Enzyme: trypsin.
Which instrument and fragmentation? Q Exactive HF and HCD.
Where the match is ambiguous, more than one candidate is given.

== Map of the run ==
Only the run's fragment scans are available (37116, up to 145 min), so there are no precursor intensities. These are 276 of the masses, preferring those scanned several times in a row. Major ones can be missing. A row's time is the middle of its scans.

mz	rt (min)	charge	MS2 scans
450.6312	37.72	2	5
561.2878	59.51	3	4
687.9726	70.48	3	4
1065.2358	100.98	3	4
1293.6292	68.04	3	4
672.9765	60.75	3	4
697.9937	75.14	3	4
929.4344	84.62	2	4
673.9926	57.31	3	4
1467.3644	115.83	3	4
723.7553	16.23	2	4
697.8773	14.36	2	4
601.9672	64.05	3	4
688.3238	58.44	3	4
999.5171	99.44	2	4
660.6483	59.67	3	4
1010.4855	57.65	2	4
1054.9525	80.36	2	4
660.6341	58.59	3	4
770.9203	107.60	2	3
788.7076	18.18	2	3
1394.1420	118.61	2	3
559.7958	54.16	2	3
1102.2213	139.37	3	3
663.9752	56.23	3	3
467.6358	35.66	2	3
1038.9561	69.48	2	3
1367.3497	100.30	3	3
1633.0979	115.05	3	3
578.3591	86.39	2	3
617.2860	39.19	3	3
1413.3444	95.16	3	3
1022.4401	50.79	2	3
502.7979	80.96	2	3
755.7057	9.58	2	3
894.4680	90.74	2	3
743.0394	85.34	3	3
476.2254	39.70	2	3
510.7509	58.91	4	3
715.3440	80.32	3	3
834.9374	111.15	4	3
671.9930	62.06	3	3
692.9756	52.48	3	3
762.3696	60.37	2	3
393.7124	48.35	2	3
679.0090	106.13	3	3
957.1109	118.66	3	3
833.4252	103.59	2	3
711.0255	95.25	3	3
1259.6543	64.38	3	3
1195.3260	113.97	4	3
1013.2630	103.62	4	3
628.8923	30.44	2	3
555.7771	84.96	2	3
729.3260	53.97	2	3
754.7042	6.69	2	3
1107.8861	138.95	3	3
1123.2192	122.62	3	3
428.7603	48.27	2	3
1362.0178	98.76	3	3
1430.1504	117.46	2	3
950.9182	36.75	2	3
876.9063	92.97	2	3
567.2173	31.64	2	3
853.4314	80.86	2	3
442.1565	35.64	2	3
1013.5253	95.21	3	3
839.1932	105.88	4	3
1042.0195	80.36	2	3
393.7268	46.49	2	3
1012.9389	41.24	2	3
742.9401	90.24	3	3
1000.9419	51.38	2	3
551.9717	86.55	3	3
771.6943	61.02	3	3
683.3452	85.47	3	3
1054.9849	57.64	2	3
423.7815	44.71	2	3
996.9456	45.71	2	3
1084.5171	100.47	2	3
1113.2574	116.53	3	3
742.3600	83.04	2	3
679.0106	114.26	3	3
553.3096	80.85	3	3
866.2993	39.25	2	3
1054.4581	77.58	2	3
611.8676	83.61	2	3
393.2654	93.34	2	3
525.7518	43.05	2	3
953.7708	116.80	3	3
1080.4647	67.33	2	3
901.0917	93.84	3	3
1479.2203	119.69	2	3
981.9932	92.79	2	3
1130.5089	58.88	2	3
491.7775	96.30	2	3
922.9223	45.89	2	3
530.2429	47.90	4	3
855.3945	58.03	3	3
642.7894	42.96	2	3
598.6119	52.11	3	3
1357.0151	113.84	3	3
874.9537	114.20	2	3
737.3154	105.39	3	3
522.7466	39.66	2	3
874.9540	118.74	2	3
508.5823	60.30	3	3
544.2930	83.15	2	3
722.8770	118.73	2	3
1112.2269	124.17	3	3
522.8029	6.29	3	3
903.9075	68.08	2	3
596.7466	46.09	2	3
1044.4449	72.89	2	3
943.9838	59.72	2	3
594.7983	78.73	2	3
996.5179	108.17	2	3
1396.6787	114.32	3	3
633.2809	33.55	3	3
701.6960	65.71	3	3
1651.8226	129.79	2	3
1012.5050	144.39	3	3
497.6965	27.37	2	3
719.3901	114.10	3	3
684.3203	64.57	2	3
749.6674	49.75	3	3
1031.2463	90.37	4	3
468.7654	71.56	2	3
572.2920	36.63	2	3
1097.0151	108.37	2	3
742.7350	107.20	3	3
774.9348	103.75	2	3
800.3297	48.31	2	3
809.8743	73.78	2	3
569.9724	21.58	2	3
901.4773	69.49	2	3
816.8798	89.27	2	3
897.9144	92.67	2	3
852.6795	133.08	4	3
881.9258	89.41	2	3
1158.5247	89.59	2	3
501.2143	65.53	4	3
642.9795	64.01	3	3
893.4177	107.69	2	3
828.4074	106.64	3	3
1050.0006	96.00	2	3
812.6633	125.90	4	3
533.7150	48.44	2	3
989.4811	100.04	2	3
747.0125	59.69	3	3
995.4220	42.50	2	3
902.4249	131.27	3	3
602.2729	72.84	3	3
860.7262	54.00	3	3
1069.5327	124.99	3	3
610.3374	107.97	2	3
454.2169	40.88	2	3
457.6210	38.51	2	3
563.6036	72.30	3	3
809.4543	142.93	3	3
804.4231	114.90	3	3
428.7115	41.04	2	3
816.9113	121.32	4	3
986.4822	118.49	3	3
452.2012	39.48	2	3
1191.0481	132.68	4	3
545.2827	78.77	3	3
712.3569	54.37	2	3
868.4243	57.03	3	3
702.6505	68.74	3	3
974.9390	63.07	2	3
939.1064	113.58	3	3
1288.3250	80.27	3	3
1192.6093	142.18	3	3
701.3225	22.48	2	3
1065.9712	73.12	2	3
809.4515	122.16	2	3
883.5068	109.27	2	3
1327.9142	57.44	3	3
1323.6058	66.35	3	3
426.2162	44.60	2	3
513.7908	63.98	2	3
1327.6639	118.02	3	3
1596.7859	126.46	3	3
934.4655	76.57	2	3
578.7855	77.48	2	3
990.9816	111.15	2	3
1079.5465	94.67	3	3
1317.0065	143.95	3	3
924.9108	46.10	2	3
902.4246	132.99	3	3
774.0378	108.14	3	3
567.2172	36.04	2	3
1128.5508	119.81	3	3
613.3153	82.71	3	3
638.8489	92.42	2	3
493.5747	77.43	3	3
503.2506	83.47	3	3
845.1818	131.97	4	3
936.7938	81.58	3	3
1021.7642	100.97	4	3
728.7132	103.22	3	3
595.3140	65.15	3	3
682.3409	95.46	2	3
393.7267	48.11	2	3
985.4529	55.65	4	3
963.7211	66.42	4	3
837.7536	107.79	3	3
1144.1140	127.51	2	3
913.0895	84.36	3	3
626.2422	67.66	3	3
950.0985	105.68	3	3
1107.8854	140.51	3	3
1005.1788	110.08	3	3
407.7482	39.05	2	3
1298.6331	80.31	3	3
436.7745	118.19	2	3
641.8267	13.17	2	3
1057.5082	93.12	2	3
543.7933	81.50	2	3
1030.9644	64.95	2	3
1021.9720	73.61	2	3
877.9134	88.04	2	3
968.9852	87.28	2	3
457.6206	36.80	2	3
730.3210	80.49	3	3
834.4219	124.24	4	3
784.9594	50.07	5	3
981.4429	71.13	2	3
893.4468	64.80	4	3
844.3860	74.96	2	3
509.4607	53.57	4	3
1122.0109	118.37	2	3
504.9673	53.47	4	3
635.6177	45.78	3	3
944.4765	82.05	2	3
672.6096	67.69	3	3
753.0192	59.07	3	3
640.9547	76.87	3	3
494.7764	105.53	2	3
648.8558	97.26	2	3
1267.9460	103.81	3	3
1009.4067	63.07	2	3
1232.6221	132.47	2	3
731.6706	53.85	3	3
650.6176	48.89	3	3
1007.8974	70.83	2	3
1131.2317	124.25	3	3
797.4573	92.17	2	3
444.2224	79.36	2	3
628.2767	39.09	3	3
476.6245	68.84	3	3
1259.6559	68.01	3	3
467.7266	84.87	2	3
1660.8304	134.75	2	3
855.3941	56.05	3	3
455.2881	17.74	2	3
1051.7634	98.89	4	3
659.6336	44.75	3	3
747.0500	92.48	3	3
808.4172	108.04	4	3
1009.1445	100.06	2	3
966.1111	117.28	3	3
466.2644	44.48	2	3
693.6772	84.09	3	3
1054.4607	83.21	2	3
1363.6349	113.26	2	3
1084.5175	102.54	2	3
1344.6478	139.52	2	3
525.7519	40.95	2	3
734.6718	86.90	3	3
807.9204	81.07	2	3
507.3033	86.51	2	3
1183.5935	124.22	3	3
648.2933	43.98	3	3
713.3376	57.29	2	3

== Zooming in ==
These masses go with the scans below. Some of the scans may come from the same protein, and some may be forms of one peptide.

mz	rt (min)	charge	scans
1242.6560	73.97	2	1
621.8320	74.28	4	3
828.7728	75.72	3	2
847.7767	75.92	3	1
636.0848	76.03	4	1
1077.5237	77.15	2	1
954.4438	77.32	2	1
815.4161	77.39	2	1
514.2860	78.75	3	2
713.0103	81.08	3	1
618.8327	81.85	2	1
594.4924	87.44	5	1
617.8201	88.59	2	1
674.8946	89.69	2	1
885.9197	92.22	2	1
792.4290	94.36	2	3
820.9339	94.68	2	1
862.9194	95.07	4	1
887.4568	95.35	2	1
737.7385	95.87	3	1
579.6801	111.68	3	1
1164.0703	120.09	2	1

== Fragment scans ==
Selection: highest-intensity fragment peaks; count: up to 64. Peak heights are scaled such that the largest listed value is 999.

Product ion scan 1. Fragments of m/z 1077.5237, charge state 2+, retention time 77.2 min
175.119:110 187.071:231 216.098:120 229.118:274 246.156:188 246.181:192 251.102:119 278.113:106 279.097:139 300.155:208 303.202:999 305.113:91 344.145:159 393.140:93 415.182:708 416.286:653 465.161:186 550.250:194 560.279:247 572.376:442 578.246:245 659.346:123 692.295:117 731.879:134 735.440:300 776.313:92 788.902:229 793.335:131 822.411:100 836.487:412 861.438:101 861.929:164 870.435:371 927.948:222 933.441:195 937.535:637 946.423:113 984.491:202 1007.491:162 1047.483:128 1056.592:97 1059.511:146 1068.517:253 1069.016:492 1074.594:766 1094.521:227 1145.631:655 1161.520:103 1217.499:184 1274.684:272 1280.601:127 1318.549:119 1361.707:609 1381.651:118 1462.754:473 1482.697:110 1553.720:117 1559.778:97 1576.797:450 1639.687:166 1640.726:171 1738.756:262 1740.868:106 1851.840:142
Fragment ions: [(246.181, "y2 +VK"), (303.202, "y3 +G"), (416.286, "y4 +I"), (572.376, "y6 +GV"), (735.440, "y7 +Y"), (836.487, "y8 +T"), (937.535, "y9 +T"), (1074.594, "y10 +H"), (1145.631, "y11 +A"), (1274.684, "y12 +E"), (1361.707, "y13 +S"), (1462.754, "y14 +T"), (731.879, "y14^2+"), (1576.797, "y15 +N"), (788.902, "y15^2+"), (870.435, "y16^2+ +Y"), (927.948, "y17^2+ +D"), (984.491, "y18^2+ +I"), (187.071, "b2 +AD"), (300.155, "b3 +I"), (415.182, "b4 +D"), (578.246, "b5 +Y"), (692.295, "b6 +N"), (793.335, "b7 +T"), (1217.499, "b11"), (1318.549, "b12 +T"), (1639.687, "b15 +TYG"), (1738.756, "b16 +V"), (1851.840, "b17 +I"), (1056.592, "y10-18"), (1559.778, "y15-17"), (776.313, "b7-17"), (946.423, "b18-17^2+"), (550.250, "a5"), (1068.517, "precursor-18^2+"), (1069.016, "precursor-17^2+"), (216.098, "NT internal"), (229.118, "DI internal"), (251.102, "DY-28 internal"), (278.113, "YN internal"), (279.097, "DY internal"), (344.145, "DID internal"), (393.140, "DYN internal")]
Top hit: ADIDYNTSEAHTTYGVIGVK
How sure: 99%

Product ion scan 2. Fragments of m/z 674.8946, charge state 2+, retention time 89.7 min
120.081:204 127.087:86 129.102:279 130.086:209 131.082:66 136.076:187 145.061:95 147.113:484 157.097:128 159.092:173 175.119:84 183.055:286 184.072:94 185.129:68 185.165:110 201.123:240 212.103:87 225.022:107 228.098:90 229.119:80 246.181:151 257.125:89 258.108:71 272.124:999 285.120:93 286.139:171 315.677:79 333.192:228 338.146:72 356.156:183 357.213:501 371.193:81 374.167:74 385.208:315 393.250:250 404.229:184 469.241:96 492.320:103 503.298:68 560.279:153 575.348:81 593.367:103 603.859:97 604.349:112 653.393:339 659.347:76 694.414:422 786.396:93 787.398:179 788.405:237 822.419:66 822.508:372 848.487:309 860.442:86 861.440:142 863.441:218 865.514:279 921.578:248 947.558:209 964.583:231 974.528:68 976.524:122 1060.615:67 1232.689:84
Fragment ions: [(147.113, "y1 +K"), (246.181, "y2 +V"), (393.250, "y3 +F"), (492.320, "y4 +V"), (593.367, "y5 +T"), (694.414, "y6 +T"), (865.514, "y7 +K[Carbamyl]"), (964.583, "y8 +V"), (157.097, "b2 +VG"), (272.124, "b3 +D"), (385.208, "b4 +I"), (130.086, "y1-17"), (848.487, "y7-17"), (947.558, "y8-17"), (1232.689, "y11-17"), (129.102, "a2"), (357.213, "a4"), (201.123, "TV internal"), (229.119, "DI internal"), (286.139, "GDI internal"), (120.081, "immonium F")]
Top hit: VGDIVK[Carbamyl]TTVFVK
How sure: 90%

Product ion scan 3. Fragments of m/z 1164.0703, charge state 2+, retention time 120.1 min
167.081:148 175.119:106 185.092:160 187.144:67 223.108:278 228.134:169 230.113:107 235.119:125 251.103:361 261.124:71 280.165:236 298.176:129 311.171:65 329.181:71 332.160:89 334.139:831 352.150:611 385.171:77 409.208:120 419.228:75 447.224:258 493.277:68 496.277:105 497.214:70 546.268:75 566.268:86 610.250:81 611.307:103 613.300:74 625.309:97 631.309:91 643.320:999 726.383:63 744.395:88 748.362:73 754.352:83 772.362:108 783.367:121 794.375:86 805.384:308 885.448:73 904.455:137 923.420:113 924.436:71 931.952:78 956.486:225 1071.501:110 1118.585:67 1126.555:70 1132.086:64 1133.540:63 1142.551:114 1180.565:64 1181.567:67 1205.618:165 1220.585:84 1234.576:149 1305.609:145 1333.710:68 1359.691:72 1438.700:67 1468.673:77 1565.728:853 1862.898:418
Fragment ions: [(409.208, "y3 +FDK"), (546.268, "y4 +H"), (643.320, "y5 +P"), (772.362, "y6 +E"), (885.448, "y7 +L"), (956.486, "y8 +A"), (1071.501, "y9 +D"), (1234.576, "y10 +Y"), (1305.609, "y11 +A"), (1468.673, "y12 +Y"), (1565.728, "y13 +P"), (783.367, "y13^2+"), (1862.898, "y16 +PSL"), (931.952, "y16^2+"), (251.103, "b2 +SY"), (352.150, "b3 +T"), (625.309, "y5-18"), (754.352, "y6-18"), (334.139, "b3-18"), (447.224, "b4-18"), (631.309, "b6-18"), (744.395, "b7-18"), (223.108, "a2"), (167.081, "PS-18 internal"), (185.092, "PS internal"), (235.119, "PH internal"), (261.124, "PY internal"), (280.165, "LPS-18 internal"), (298.176, "LPS internal"), (332.160, "PYA internal"), (497.214, "PHFD internal"), (610.250, "PYAYD internal")]
Top hit: SYTLPSLPYAYDALEPHFDK
How sure: 99%

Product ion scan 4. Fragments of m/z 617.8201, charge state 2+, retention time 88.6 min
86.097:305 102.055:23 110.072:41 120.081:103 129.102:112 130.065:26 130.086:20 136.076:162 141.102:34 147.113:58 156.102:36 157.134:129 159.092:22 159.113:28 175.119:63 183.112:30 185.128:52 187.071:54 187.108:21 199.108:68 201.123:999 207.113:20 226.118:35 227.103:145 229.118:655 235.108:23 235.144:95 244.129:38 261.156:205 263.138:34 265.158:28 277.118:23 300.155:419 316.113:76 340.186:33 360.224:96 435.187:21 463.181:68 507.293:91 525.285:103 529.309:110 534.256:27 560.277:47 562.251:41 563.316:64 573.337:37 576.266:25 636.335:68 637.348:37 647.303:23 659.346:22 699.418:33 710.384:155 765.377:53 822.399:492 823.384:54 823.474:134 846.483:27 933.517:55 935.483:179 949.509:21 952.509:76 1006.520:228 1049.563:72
Fragment ions: [(147.113, "y1 +K"), (261.156, "y2 +N"), (360.224, "y3 +V"), (507.293, "y4 +F"), (636.335, "y5 +E"), (765.377, "y6 +E"), (822.399, "y7 +G"), (935.483, "y8 +L"), (1006.520, "y9 +A"), (229.118, "b2 +DI"), (300.155, "b3 +A"), (129.102, "y1-18"), (130.086, "y1-17"), (244.129, "y2-17"), (201.123, "a2"), (157.134, "IA-28 internal"), (185.128, "IA internal"), (187.071, "GE internal"), (277.118, "EF internal"), (316.113, "GEE internal"), (463.181, "GEEF internal"), (86.097, "immonium L/I"), (102.055, "immonium E"), (120.081, "immonium F")]
Top hit: DIALGEEFVNK
How sure: 99%

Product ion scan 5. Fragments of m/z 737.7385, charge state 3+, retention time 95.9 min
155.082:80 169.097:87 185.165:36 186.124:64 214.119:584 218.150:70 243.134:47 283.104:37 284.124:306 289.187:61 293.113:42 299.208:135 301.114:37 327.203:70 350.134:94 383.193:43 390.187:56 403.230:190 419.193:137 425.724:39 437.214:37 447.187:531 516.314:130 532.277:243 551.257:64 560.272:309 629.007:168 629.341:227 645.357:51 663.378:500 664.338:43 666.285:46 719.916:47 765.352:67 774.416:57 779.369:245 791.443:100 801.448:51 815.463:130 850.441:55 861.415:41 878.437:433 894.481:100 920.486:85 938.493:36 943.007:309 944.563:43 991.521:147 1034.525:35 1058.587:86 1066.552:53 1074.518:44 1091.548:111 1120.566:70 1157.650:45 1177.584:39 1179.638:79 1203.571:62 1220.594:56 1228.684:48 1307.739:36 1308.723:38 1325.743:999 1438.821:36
Fragment ions: [(645.357, "y5"), (815.463, "y7 +GI"), (1058.587, "y9 +DK"), (1157.650, "y10 +V"), (1228.684, "y11 +A"), (1325.743, "y12 +P"), (663.378, "y12^2+"), (1438.821, "y13 +I"), (719.916, "y13^2+"), (801.448, "y14^2+ +Y"), (894.481, "y16^2+ +GE"), (943.007, "y17^2+ +P"), (214.119, "b3 +GGV"), (327.203, "b4 +I"), (1307.739, "y12-18"), (1308.723, "y12-17"), (186.124, "a3"), (299.208, "a4"), (284.124, "PGE internal"), (350.134, "GEY internal"), (383.193, "PAVD internal"), (447.187, "PGEY internal"), (560.272, "PGEYI internal")]
Top hit: GGVIPGEYIPAVDKGIQEQLK
How sure: 95%
Further peaks fit a co-eluting peptide: LGEHNIDVLEGNEQFINAAK, charge 3, m/z 737.71; its peaks: y2 218.150, y3 289.187, y4 403.230, b4 437.214, y5 516.314, b5 551.257, b6 664.338, b7 779.369, y7 791.443, b8 878.437, y8 920.486, b9 991.521, y9 1034.525, y10 1091.548, b10 1120.566, b11 1177.584, y11 1220.594

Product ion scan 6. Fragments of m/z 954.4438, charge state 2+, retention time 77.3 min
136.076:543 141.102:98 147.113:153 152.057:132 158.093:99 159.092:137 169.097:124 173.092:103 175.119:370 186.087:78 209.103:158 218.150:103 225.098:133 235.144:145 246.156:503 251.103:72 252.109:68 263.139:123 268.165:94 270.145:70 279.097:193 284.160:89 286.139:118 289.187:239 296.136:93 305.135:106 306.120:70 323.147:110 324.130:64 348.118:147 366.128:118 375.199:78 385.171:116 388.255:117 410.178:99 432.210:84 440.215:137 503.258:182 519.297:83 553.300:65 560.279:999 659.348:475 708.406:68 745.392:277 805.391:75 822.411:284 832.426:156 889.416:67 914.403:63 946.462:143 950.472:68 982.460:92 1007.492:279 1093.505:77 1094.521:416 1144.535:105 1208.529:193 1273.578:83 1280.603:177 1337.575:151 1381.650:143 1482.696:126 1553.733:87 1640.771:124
Fragment ions: [(147.113, "y1 +K"), (218.150, "y2 +A"), (289.187, "y3 +A"), (388.255, "y4 +V"), (519.297, "y5 +M"), (745.392, "y7 +PE"), (832.426, "y8 +S"), (946.462, "y9 +N"), (1093.505, "y10 +M[Oxidation]"), (1208.529, "y11 +N[Deamidated]"), (1337.575, "y12 +E"), (173.092, "b2 +AT"), (1144.535, "y11-64"), (1273.578, "y12-64"), (268.165, "b3-18"), (440.215, "b5-18"), (553.300, "b6-18"), (286.139, "IDG internal")]
Top hit: ATIDGLEN[Deamidated]M[Oxidation]NSPEMVAAK
How sure: 98%

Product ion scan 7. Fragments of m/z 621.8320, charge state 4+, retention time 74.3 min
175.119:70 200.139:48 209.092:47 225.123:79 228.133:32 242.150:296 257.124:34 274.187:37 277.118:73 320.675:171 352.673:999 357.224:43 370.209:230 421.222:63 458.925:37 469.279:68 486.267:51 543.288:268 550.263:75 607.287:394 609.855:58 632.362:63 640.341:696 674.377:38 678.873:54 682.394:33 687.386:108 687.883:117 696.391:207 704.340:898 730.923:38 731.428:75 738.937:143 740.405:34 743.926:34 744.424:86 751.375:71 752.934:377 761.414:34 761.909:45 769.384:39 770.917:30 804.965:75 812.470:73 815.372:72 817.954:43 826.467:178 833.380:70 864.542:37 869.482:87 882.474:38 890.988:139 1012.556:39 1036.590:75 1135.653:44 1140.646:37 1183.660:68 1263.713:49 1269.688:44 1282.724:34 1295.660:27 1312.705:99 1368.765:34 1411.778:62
Fragment ions: [(175.119, "y1 +R"), (274.187, "y2 +V"), (421.222, "y3 +M[Oxidation]"), (550.263, "y4 +E"), (607.287, "y5 +G"), (704.340, "y6 +P"), (352.673, "y6^2+"), (833.380, "y7 +E"), (242.150, "b2 +LQ"), (370.209, "b3 +Q"), (469.279, "b4 +V"), (696.391, "b12^2+"), (752.934, "b13^2+ +L"), (826.467, "b14^2+ +F"), (890.988, "b15^2+ +E"), (357.224, "y3-64"), (486.267, "y4-64"), (543.288, "y5-64"), (640.341, "y6-64"), (320.675, "y6-64^2+"), (769.384, "y7-64"), (815.372, "y7-18"), (225.123, "b2-17"), (687.386, "b12-18^2+"), (687.883, "b12-17^2+"), (743.926, "b13-18^2+"), (744.424, "b13-17^2+"), (817.954, "b14-17^2+"), (882.474, "b15-17^2+"), (200.139, "QV-28 internal"), (228.133, "QV internal"), (257.124, "QQ internal"), (277.118, "FE internal")]
Top hit: LQQVGDK[Carbamyl]PRPKTLFEPGEM[Oxidation]VR
How sure: 40%
Could also be: LQQVGDKPRPK[Carbamyl]TLFEPGEM[Oxidation]VR (prob. 40%)
The peaks do not settle the modification site.

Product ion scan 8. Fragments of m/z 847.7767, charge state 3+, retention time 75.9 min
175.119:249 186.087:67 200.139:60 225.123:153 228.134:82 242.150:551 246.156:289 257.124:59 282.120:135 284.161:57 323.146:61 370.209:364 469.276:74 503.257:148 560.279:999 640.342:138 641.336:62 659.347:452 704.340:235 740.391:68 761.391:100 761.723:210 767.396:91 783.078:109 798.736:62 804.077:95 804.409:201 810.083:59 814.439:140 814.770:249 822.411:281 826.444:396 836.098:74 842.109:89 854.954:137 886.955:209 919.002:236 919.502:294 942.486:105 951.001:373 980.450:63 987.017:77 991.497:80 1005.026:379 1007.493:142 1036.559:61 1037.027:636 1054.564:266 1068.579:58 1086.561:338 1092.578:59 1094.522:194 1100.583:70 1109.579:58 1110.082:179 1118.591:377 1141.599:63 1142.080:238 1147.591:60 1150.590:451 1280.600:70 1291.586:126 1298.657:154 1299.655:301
Fragment ions: [(175.119, "y1 +R"), (704.340, "y6"), (980.450, "y8 +FE"), (886.955, "y14^2+"), (951.001, "y15^2+ +K"), (1037.027, "y17^2+ +GD"), (1086.561, "y18^2+ +V"), (1150.590, "y19^2+ +Q"), (767.396, "y19^3+"), (810.083, "y20^3+ +Q"), (242.150, "b2 +LQ"), (370.209, "b3 +Q"), (469.276, "b4 +V"), (919.502, "b15^2+"), (640.342, "y6-64"), (854.954, "y14-64^2+"), (919.002, "y15-64^2+"), (942.486, "y15-17^2+"), (1005.026, "y17-64^2+"), (1054.564, "y18-64^2+"), (1118.591, "y19-64^2+"), (1142.080, "y19-17^2+"), (225.123, "b2-17"), (826.444, "precursor-64^3+")]
Top hit: LQQVGDKPRPK[Succinyl]TLFEPGEM[Oxidation]VR
How sure: 25%
Could also be: LQQVGDKPRPK[Succinyl]TLFEP[Oxidation]GEMVR (prob. 10%)
The peaks do not settle the modification site.

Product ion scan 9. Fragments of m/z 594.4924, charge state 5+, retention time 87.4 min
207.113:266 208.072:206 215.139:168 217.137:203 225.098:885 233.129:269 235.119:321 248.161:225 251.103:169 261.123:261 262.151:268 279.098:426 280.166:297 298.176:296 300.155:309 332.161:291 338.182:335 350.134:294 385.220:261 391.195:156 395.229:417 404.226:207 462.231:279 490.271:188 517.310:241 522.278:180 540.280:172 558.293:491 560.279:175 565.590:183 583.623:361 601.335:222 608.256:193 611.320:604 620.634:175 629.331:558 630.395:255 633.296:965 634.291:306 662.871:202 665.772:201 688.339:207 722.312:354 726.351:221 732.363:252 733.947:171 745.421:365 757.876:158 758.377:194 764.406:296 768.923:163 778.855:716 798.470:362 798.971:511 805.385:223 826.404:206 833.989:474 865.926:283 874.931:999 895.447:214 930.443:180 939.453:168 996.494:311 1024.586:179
Fragment ions: [(248.161, "y2 +TK"), (385.220, "y3 +H"), (522.278, "y4 +H"), (764.406, "y6 +EI"), (895.447, "y7 +M"), (996.494, "y8 +T"), (757.876, "y12^2+"), (826.404, "y13^2+ +H"), (874.931, "y14^2+ +P"), (583.623, "y14^3+"), (939.453, "y15^2+ +E"), (726.351, "y18^3+ +DAL"), (298.176, "b3 +PSL"), (395.229, "b4 +P"), (558.293, "b5 +Y"), (629.331, "b6 +A"), (865.926, "y14-18^2+"), (930.443, "y15-18^2+"), (280.166, "b3-18"), (540.280, "b5-18"), (611.320, "b6-18"), (601.335, "a6"), (300.155, "DAL internal"), (332.161, "PYA internal"), (350.134, "AYD internal"), (391.195, "FDK internal"), (758.377, "y12^2+ 13C")]
Top hit: PSLPYAYDALEPHFDKQTMEIHHTK
How sure: 99%

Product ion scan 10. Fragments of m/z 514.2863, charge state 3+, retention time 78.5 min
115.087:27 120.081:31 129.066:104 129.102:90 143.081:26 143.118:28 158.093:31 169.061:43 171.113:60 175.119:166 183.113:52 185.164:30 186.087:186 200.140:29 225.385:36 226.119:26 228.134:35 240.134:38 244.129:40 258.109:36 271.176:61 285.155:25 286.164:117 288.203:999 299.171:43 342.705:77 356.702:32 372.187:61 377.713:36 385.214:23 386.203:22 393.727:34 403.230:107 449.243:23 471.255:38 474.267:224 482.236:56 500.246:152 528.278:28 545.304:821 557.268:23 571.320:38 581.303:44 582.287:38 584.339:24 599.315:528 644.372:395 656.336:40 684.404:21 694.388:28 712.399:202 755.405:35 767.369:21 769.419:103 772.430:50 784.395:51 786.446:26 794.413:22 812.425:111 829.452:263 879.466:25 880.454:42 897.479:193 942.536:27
Fragment ions: [(175.119, "y1 +R"), (288.203, "y2 +L"), (403.230, "y3 +D"), (474.267, "y4 +A"), (545.304, "y5 +A"), (644.372, "y6 +V"), (772.430, "y7 +Q"), (829.452, "y8 +G"), (942.536, "y9 +I"), (129.066, "b2 +GA"), (372.187, "b4 +DK"), (500.246, "b5 +Q"), (599.315, "b6 +V"), (712.399, "b7 +I"), (356.702, "b7^2+"), (769.419, "b8 +G"), (385.214, "b8^2+"), (897.479, "b9 +Q"), (449.243, "b9^2+"), (158.093, "y1-17"), (271.176, "y2-17"), (386.203, "y3-17"), (528.278, "y5-17"), (755.405, "y7-17"), (377.713, "y7-18^2+"), (812.425, "y8-17"), (482.236, "b5-18"), (581.303, "b6-18"), (582.287, "b6-17"), (694.388, "b7-18"), (879.466, "b9-18"), (880.454, "b9-17"), (571.320, "a6"), (684.404, "a7"), (115.087, "AA-28 internal"), (143.081, "AA internal"), (143.118, "IG-28 internal"), (171.113, "IG internal"), (186.087, "GQ internal"), (200.140, "QV-28 internal"), (228.134, "QV internal"), (244.129, "DK internal"), (258.109, "AAD internal"), (285.155, "GQV internal"), (299.171, "IGQ internal"), (471.255, "DKQV internal")]
Top hit: GADKQVIGQVAADLR
How sure: 99%

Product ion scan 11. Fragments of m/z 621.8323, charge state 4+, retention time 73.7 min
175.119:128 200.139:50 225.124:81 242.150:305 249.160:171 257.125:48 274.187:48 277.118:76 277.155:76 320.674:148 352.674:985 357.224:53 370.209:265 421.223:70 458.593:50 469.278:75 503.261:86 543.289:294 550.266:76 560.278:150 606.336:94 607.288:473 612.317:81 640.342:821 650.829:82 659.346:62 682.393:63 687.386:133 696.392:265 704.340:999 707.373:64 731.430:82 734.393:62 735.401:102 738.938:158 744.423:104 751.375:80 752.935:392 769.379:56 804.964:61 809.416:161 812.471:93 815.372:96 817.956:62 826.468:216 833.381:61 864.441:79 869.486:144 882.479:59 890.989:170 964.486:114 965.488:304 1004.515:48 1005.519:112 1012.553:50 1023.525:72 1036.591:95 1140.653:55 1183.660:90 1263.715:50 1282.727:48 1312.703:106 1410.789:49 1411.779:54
Fragment ions: [(175.119, "y1 +R"), (274.187, "y2 +V"), (421.223, "y3 +M[Oxidation]"), (550.266, "y4 +E"), (607.288, "y5 +G"), (704.340, "y6 +P"), (352.674, "y6^2+"), (833.381, "y7 +E"), (242.150, "b2 +LQ"), (370.209, "b3 +Q"), (469.278, "b4 +V"), (696.392, "b12^2+"), (752.935, "b13^2+ +L"), (826.468, "b14^2+ +F"), (890.989, "b15^2+ +E"), (357.224, "y3-64"), (543.289, "y5-64"), (640.342, "y6-64"), (320.674, "y6-64^2+"), (769.379, "y7-64"), (815.372, "y7-18"), (225.124, "b2-17"), (687.386, "b12-18^2+"), (744.423, "b13-17^2+"), (817.956, "b14-17^2+"), (882.479, "b15-17^2+"), (257.125, "QQ internal"), (277.118, "FE internal")]
Top hit: LQQVGDKPRPK[Carbamyl]TLFEPGEM[Oxidation]VR
How sure: 45%
Could also be: LQQVGDK[Carbamyl]PRPKTLFEPGEM[Oxidation]VR (prob. 35%)
The peaks do not settle the modification site.

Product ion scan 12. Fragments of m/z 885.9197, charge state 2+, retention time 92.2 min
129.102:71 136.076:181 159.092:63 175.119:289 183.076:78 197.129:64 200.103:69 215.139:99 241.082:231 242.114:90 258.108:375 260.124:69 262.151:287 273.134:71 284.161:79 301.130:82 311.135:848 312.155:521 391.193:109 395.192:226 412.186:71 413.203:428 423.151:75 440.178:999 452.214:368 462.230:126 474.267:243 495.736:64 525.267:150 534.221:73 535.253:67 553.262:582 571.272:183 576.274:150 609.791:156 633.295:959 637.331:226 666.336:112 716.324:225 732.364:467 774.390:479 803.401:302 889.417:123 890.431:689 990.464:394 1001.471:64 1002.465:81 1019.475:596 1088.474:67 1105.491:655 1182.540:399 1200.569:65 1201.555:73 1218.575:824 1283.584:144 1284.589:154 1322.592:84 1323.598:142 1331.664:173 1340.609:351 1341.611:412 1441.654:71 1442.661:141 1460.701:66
Fragment ions: [(175.119, "y1 +R"), (474.267, "y4 +GLE"), (637.331, "y5 +Y"), (774.390, "y6 +H"), (889.417, "y7 +D"), (990.464, "y8 +T"), (495.736, "y8^2+"), (1105.491, "y9 +D"), (1218.575, "y10 +L"), (609.791, "y10^2+"), (1331.664, "y11 +I"), (1460.701, "y12 +E"), (183.076, "b2 +[Gln->pyro-Glu]-QA"), (311.135, "b3 +Q"), (440.178, "b4 +E"), (553.262, "b5 +I"), (1088.474, "y9-17"), (1200.569, "y10-18"), (1201.555, "y10-17"), (423.151, "b4-17"), (535.253, "b5-18"), (525.267, "a5"), (200.103, "AQ internal"), (258.108, "QE internal"), (273.134, "HY-28 internal"), (301.130, "HY internal"), (136.076, "immonium Y")]
Top hit: [Gln->pyro-Glu]-QAQEILDTDHYGLER
How sure: 99%

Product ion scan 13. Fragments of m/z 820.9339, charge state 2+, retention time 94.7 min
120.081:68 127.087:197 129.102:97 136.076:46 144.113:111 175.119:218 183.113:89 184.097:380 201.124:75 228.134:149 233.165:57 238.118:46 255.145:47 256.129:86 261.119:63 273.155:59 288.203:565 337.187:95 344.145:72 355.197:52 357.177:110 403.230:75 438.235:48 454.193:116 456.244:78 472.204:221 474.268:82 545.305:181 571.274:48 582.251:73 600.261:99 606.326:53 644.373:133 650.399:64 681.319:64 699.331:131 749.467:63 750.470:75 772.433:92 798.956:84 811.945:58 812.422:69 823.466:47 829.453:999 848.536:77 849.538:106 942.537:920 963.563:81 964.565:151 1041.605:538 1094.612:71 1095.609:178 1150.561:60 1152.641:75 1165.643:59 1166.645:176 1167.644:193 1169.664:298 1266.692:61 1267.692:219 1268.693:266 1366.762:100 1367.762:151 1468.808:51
Relative to scan 10, the neutral mass is about 100.02 Da heavier. Recurring here: scan 10's y2, y3, y4, y5, y6, y7, y8 and y9. Shifted by that mass: scan 10's b4 to 472.204, b5 to 600.261, b6 to 699.331, b7 to 812.422.
Fragment ions: [(175.119, "y1 +R"), (288.203, "y2 +L"), (403.230, "y3 +D"), (474.268, "y4 +A"), (545.305, "y5 +A"), (644.373, "y6 +V"), (772.433, "y7 +Q"), (829.453, "y8 +G"), (942.537, "y9 +I"), (1041.605, "y10 +V"), (1169.664, "y11 +Q"), (472.204, "b4"), (600.261, "b5 +Q"), (699.331, "b6 +V"), (812.422, "b7 +I"), (1152.641, "y11-17"), (454.193, "b4-18"), (582.251, "b5-18"), (681.319, "b6-18"), (228.134, "QV internal"), (344.145, "DK[Succinyl] internal"), (357.177, "K[Succinyl]Q internal"), (456.244, "K[Succinyl]QV internal"), (571.274, "DK[Succinyl]QV internal")]
Top hit: GADK[Succinyl]QVIGQVAADLR
How sure: 90%

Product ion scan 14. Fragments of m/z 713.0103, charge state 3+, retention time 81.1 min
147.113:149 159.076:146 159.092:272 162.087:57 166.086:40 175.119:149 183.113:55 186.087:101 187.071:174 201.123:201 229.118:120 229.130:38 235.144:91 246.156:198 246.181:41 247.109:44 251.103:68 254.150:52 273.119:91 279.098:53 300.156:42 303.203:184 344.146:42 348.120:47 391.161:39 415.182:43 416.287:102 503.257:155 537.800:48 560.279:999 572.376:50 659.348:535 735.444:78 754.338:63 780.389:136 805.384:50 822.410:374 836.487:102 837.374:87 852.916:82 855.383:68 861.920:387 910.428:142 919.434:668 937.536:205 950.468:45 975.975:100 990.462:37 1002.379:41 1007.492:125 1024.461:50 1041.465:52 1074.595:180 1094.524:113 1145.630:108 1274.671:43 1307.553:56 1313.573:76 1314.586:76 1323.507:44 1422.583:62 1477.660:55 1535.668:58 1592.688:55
Against scan 1, this peptide measures about 17.02 Da lighter. Recurring here: scan 1's y4, y6, y7, y8, y9, y10, y11 and y12. Moved by the same mass, divided by the ion's charge: scan 1's y15^2+ to 780.389, y16^2+ to 861.920, y17^2+ to 919.434, y18^2+ to 975.975.
Fragment ions: [(147.113, "y1 +K"), (246.181, "y2 +V"), (303.203, "y3 +G"), (416.287, "y4 +I"), (572.376, "y6 +GV"), (735.444, "y7 +Y"), (836.487, "y8 +T"), (937.536, "y9 +T"), (1074.595, "y10 +H"), (537.800, "y10^2+"), (1145.630, "y11 +A"), (1274.671, "y12 +E"), (780.389, "y15^2+ +N[Ammonia-loss]TS"), (861.920, "y16^2+ +Y"), (919.434, "y17^2+ +D"), (975.975, "y18^2+ +I"), (187.071, "b2 +AD"), (300.156, "b3 +I"), (415.182, "b4 +D"), (852.916, "y16-18^2+"), (910.428, "y17-18^2+"), (159.076, "a2"), (344.146, "DID internal")]
Top hit: ADIDYN[Ammonia-loss]TSEAHTTYGVIGVK
How sure: 70%

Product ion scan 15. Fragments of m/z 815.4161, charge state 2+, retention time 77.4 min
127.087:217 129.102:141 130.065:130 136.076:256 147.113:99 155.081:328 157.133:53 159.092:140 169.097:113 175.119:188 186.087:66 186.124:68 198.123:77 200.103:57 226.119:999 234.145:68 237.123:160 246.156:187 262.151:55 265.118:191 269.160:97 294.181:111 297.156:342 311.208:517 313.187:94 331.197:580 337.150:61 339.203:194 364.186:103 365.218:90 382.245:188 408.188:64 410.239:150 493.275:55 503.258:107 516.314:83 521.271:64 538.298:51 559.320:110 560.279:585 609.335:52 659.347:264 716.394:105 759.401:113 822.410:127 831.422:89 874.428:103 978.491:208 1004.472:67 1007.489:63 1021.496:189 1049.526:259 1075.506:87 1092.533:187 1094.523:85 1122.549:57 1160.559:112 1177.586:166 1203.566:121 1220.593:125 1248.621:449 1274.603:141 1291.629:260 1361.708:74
Fragment ions: [(147.113, "y1 +K"), (234.145, "y2 +S"), (331.197, "y3 +P"), (559.320, "y5 +GK[Carbamyl]"), (759.401, "y7 +AE"), (874.428, "y8 +D"), (1021.496, "y9 +F"), (1092.533, "y10 +A"), (1220.593, "y11 +Q"), (1291.629, "y12 +A"), (155.081, "b2 +GP"), (226.119, "b3 +A"), (339.203, "b4 +I"), (410.239, "b5 +A"), (538.298, "b6 +Q"), (609.335, "b7 +A"), (129.102, "y1-18"), (313.187, "y3-18"), (1004.472, "y9-17"), (1075.506, "y10-17"), (1203.566, "y11-17"), (1274.603, "y12-17"), (521.271, "b6-17"), (127.087, "a2"), (198.123, "a3"), (311.208, "a4"), (382.245, "a5"), (169.097, "PA internal"), (200.103, "AQ internal"), (269.160, "K[Carbamyl]P internal")]
Top hit: GPAIAQAFDAEGK[Carbamyl]PSK
How sure: 85%

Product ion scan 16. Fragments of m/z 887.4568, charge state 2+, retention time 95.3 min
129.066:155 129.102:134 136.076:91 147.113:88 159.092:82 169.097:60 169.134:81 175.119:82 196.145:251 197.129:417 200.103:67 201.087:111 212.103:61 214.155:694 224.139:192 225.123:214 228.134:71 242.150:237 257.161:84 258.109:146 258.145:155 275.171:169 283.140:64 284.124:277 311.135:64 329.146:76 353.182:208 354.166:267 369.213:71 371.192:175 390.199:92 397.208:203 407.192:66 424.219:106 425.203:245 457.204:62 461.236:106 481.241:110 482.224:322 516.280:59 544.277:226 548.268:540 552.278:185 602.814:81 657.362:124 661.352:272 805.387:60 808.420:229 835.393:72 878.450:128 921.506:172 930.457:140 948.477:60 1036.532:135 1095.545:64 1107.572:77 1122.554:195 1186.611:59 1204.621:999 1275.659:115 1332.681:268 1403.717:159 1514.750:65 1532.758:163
Fragment ions: [(147.113, "y1 +K"), (275.171, "y2 +Q"), (390.199, "y3 +D"), (461.236, "y4 +A"), (548.268, "y5 +S"), (661.352, "y6 +I"), (808.420, "y7 +F"), (921.506, "y8 +L"), (1036.532, "y9 +D"), (1107.572, "y10 +A"), (1204.621, "y11 +P"), (602.814, "y11^2+"), (1275.659, "y12 +A"), (1332.681, "y13 +G"), (1403.717, "y14 +A"), (1532.758, "y15 +E"), (242.150, "b2 +QI"), (371.192, "b3 +E"), (129.102, "y1-18"), (257.161, "y2-18"), (258.145, "y2-17"), (1186.611, "y11-18"), (1514.750, "y15-18"), (224.139, "b2-18"), (225.123, "b2-17"), (353.182, "b3-18"), (354.166, "b3-17"), (424.219, "b4-18"), (425.203, "b4-17"), (481.241, "b5-18"), (482.224, "b5-17"), (552.278, "b6-18"), (835.393, "b9-18"), (948.477, "b10-18"), (1095.545, "b11-18"), (214.155, "a2"), (878.450, "precursor-18^2+"), (129.066, "AG internal"), (169.097, "AP internal"), (200.103, "AGA internal"), (201.087, "EA internal"), (258.109, "EAG internal"), (284.124, "PAD internal"), (329.146, "EAGA internal"), (397.208, "PADL internal"), (544.277, "PADLF internal"), (657.362, "PADLFI internal")]
Top hit: QIEAGAPADLFISADQK
How sure: 99%

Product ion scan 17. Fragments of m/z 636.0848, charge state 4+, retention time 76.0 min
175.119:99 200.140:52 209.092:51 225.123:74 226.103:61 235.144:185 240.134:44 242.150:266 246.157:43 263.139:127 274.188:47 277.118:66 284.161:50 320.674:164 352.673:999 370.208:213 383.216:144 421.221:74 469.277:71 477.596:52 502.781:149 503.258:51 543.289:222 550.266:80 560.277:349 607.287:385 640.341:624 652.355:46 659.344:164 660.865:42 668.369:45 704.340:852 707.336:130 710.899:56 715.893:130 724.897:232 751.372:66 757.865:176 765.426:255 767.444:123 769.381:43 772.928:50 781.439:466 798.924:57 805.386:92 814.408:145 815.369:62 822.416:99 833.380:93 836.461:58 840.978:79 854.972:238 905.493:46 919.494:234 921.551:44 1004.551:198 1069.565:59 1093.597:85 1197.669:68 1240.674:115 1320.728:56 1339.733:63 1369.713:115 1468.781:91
Fragment ions: [(175.119, "y1 +R"), (274.188, "y2 +V"), (421.221, "y3 +M[Oxidation]"), (550.266, "y4 +E"), (607.287, "y5 +G"), (704.340, "y6 +P"), (352.673, "y6^2+"), (833.380, "y7 +E"), (242.150, "b2 +LQ"), (370.208, "b3 +Q"), (469.277, "b4 +V"), (724.897, "b12^2+"), (781.439, "b13^2+ +L"), (854.972, "b14^2+ +F"), (919.494, "b15^2+ +E"), (543.289, "y5-64"), (640.341, "y6-64"), (320.674, "y6-64^2+"), (769.381, "y7-64"), (815.369, "y7-18"), (751.372, "y12-18^2+"), (225.123, "b2-17"), (502.781, "b9-18^2+"), (715.893, "b12-18^2+"), (772.928, "b13-17^2+"), (277.118, "FE internal")]
Top hit: LQQVGDKPRPK[Succinyl]TLFEPGEM[Oxidation]VR
How sure: 45%
Could also be: LQQVGDK[Succinyl]PRPKTLFEPGEM[Oxidation]VR (prob. 35%)
The peaks do not settle the modification site.

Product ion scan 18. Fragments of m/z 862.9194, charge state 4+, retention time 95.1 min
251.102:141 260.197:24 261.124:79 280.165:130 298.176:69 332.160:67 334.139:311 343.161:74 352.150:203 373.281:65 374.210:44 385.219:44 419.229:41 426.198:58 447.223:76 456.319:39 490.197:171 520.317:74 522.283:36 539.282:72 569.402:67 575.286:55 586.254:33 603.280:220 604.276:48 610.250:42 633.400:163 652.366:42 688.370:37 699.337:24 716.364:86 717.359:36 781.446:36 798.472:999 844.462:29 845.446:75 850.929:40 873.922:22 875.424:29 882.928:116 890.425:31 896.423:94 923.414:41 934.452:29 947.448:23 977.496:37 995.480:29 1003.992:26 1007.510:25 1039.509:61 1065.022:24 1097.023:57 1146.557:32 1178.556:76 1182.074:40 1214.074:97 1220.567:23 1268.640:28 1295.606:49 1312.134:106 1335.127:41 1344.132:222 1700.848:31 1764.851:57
Relative to scan 3, the neutral mass is about 1121.52 Da heavier. The peaks in common include that scan's b2 and b3. Moved by the same mass, divided by the ion's charge: scan 3's y5 to 1764.851 (y14 here), y13^2+ to 1344.132 (y22^2+ here).
Fragment ions: [(385.219, "y3 +HTK"), (522.283, "y4 +H"), (1268.640, "y10"), (1764.851, "y14"), (882.928, "y14^2+"), (947.448, "y15^2+ +E"), (1003.992, "y16^2+ +L"), (1039.509, "y17^2+ +A"), (1097.023, "y18^2+ +D"), (1178.556, "y19^2+ +Y"), (1214.074, "y20^2+ +A"), (1295.606, "y21^2+ +Y"), (1344.132, "y22^2+ +P"), (896.423, "y22^3+"), (995.480, "y25^3+ +PSL"), (251.102, "b2 +SY"), (352.150, "b3 +T"), (1700.848, "y14-64"), (850.929, "y14-64^2+"), (873.922, "y14-18^2+"), (1007.510, "y17-64^2+"), (1065.022, "y18-64^2+"), (1182.074, "y20-64^2+"), (1312.134, "y22-64^2+"), (1335.127, "y22-18^2+"), (334.139, "b3-18"), (447.223, "b4-18"), (1146.557, "b20-17^2+"), (280.165, "LPS-18 internal"), (298.176, "LPS internal"), (332.160, "PYA internal"), (374.210, "LPY internal"), (610.250, "PYAYD internal")]
Top hit: SYTLPSLPYAYDALEPHFDKQTM[Oxidation]EIHHTK
How sure: 98%

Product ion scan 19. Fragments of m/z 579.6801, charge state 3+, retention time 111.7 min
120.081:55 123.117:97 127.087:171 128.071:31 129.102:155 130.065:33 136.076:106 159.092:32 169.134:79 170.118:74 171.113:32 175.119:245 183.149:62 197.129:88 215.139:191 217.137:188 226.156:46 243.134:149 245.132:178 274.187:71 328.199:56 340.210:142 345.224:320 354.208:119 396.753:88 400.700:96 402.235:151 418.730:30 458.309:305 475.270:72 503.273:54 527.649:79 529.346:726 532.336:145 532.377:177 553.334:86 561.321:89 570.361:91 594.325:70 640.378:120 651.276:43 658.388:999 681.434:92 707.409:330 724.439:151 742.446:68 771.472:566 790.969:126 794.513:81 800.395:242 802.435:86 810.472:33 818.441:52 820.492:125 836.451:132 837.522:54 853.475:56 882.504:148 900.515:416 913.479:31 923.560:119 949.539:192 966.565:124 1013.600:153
Fragment ions: [(175.119, "y1 +R"), (274.187, "y2 +V"), (345.224, "y3 +A"), (458.309, "y4 +I"), (529.346, "y5 +A"), (658.388, "y6 +E"), (771.472, "y7 +I"), (900.515, "y8 +E"), (1013.600, "y9 +I"), (553.334, "b5"), (724.439, "b6 +K[Carbamyl]"), (837.522, "b7 +I"), (966.565, "b8 +E"), (328.199, "y3-17"), (882.504, "y8-18"), (707.409, "b6-17"), (354.208, "b6-17^2+"), (820.492, "b7-17"), (949.539, "b8-17"), (475.270, "b8-17^2+"), (183.149, "a2"), (171.113, "AV internal"), (215.139, "IE-28 internal"), (226.156, "PK internal"), (243.134, "IE internal")]
Top hit: LPKDVK[Carbamyl]IEIEAIAVR
How sure: 60%
Could also be: LPKDVK[Carbamyl]LEIEAIAVR (prob. 25%)
Leucine and isoleucine cannot be told apart here.

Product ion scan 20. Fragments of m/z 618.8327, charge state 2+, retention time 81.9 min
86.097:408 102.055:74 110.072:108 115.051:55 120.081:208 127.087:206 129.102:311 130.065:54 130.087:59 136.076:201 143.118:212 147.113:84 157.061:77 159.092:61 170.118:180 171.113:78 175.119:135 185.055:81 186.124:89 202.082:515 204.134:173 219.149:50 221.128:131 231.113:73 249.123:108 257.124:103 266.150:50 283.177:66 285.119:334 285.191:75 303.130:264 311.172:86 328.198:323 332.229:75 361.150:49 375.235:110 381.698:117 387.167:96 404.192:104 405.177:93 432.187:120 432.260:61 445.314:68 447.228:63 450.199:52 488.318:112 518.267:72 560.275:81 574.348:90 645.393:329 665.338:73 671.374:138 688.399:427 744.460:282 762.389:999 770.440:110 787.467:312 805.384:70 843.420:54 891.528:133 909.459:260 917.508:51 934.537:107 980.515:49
Fragment ions: [(147.113, "y1 +K"), (204.134, "y2 +G"), (375.235, "y3 +K[Carbamyl]"), (488.318, "y4 +L"), (688.399, "y6 +AE"), (787.467, "y7 +V"), (934.537, "y8 +F"), (202.082, "b2 +SN"), (303.130, "b3 +T"), (450.199, "b4 +F"), (129.102, "y1-18"), (130.087, "y1-17"), (186.124, "y2-18"), (671.374, "y6-17"), (770.440, "y7-17"), (917.508, "y8-17"), (185.055, "b2-17"), (285.119, "b3-18"), (432.187, "b4-18"), (86.097, "immonium L/I"), (102.055, "immonium E"), (120.081, "immonium F")]
Top hit: SNTFVAELK[Carbamyl]GK
How sure: 80%

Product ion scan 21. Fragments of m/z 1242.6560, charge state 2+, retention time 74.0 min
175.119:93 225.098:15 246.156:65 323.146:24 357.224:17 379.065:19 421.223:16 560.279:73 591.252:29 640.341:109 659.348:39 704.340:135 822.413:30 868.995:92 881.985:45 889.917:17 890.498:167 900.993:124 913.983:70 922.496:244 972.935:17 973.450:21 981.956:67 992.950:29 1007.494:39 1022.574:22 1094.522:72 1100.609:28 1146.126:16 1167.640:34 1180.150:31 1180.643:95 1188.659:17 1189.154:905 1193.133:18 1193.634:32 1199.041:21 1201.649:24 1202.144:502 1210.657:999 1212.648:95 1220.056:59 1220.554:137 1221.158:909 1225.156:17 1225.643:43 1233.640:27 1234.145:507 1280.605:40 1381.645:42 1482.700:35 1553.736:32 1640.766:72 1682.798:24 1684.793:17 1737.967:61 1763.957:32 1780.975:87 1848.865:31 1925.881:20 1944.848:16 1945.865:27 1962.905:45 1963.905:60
Fragment ions: [(175.119, "y1 +R"), (421.223, "y3 +M[Oxidation]V"), (704.340, "y6 +PGE"), (922.496, "y15^2+"), (1022.574, "b9"), (1780.975, "b15"), (357.224, "y3-64"), (640.341, "y6-64"), (890.498, "y15-64^2+"), (913.983, "y15-17^2+"), (1763.957, "b15-17"), (881.985, "b15-18^2+"), (1210.657, "precursor-64^2+"), (1233.640, "precursor-18^2+"), (1234.145, "precursor-17^2+")]
Top hit: LQQVGDKPRPK[Carbamyl]TLFEPGEM[Oxidation]VR
How sure: 35%

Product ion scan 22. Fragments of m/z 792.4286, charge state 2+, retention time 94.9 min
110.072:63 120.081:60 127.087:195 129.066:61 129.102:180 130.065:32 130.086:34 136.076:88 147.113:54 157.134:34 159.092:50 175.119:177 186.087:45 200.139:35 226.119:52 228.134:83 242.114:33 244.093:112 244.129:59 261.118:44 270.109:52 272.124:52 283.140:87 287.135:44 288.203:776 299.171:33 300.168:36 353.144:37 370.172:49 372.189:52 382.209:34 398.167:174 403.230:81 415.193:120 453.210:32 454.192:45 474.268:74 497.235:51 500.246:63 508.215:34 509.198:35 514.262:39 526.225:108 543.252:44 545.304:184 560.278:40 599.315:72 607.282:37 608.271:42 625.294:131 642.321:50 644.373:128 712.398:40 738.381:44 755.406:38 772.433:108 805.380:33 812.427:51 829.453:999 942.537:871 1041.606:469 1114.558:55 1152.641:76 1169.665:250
Compared with scan 10, the neutral mass is about 43.01 Da heavier. The peaks in common include scan 10's y2, y3, y4, y5, y6, y7, y8 and y9. Moved by the same mass: scan 10's b4 to 415.193, b5 to 543.252, b6 to 642.321, b7 to 755.406, b8 to 812.427.
Fragment ions: [(175.119, "y1 +R"), (288.203, "y2 +L"), (403.230, "y3 +D"), (474.268, "y4 +A"), (545.304, "y5 +A"), (644.373, "y6 +V"), (772.433, "y7 +Q"), (829.453, "y8 +G"), (942.537, "y9 +I"), (1041.606, "y10 +V"), (1169.665, "y11 +Q"), (129.066, "b2 +GA"), (244.093, "b3 +D"), (415.193, "b4 +K[Carbamyl]"), (543.252, "b5 +Q"), (642.321, "b6 +V"), (755.406, "b7 +I"), (812.427, "b8 +G"), (1152.641, "y11-17"), (398.167, "b4-17"), (526.225, "b5-17"), (625.294, "b6-17"), (738.381, "b7-17"), (186.087, "GQ internal"), (200.139, "QV-28 internal"), (228.134, "QV internal"), (287.135, "DK[Carbamyl] internal"), (299.171, "IGQ internal"), (300.168, "K[Carbamyl]Q internal"), (514.262, "DK[Carbamyl]QV internal")]
Top hit: GADK[Carbamyl]QVIGQVAADLR
How sure: 90%

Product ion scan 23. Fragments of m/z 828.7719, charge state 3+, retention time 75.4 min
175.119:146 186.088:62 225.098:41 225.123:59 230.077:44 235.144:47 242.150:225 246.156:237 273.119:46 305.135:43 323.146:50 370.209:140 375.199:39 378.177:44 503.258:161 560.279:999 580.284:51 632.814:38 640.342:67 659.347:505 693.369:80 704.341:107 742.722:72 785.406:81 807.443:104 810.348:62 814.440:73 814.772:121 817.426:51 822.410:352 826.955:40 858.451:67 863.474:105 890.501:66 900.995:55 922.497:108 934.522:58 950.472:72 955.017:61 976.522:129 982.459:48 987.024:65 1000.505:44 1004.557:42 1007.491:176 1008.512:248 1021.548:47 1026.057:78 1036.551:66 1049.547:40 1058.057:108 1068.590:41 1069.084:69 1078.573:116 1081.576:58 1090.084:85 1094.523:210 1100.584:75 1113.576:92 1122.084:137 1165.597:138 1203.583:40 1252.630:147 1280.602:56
Fragment ions: [(175.119, "y1 +R"), (704.341, "y6"), (858.451, "y14^2+"), (922.497, "y15^2+ +K"), (1008.512, "y17^2+ +GD"), (1058.057, "y18^2+ +V"), (1122.084, "y19^2+ +Q"), (242.150, "b2 +LQ"), (370.209, "b3 +Q"), (640.342, "y6-64"), (890.501, "y15-64^2+"), (976.522, "y17-64^2+"), (1026.057, "y18-64^2+"), (1049.547, "y18-17^2+"), (1090.084, "y19-64^2+"), (1113.576, "y19-17^2+"), (225.123, "b2-17"), (1004.557, "b9-18"), (807.443, "precursor-64^3+")]
Top hit: LQQVGDKPRPK[Carbamyl]TLFEPGEM[Oxidation]VR
How sure: 20%
Could also be: LQQVGDKPRPK[Carbamyl]TLFEP[Oxidation]GEMVR (prob. 15%)
The peaks do not settle the modification site.

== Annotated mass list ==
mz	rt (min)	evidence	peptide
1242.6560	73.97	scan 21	LQQVGDKPRPK[Carbamyl]TLFEPGEM[Oxidation]VR (only a guess)
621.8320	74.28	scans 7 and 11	LQQVGDKPRPK[Carbamyl]TLFEPGEM[Oxidation]VR (site uncertain)
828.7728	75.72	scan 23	LQQVGDKPRPK[Carbamyl]TLFEPGEM[Oxidation]VR (only a guess)
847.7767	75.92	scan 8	LQQVGDKPRPK[Succinyl]TLFEPGEM[Oxidation]VR (only a guess)
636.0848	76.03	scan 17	LQQVGDKPRPK[Succinyl]TLFEPGEM[Oxidation]VR (site uncertain)
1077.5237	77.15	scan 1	ADIDYNTSEAHTTYGVIGVK
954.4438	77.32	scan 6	ATIDGLEN[Deamidated]M[Oxidation]NSPEMVAAK
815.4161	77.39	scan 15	GPAIAQAFDAEGK[Carbamyl]PSK
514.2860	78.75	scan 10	GADKQVIGQVAADLR
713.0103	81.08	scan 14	ADIDYN[Ammonia-loss]TSEAHTTYGVIGVK (uncertain)
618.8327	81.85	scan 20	SNTFVAELK[Carbamyl]GK (uncertain)
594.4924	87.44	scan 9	PSLPYAYDALEPHFDKQTMEIHHTK
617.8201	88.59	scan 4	DIALGEEFVNK
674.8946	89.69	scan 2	VGDIVK[Carbamyl]TTVFVK
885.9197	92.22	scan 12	[Gln->pyro-Glu]-QAQEILDTDHYGLER
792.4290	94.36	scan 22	GADK[Carbamyl]QVIGQVAADLR
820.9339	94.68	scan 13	GADK[Succinyl]QVIGQVAADLR
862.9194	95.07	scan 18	SYTLPSLPYAYDALEPHFDKQTM[Oxidation]EIHHTK
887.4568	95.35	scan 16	QIEAGAPADLFISADQK
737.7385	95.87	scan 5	GGVIPGEYIPAVDKGIQEQLK
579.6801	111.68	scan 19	LPKDVK[Carbamyl]IEIEAIAVR (I or L uncertain)
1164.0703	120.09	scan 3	SYTLPSLPYAYDALEPHFDK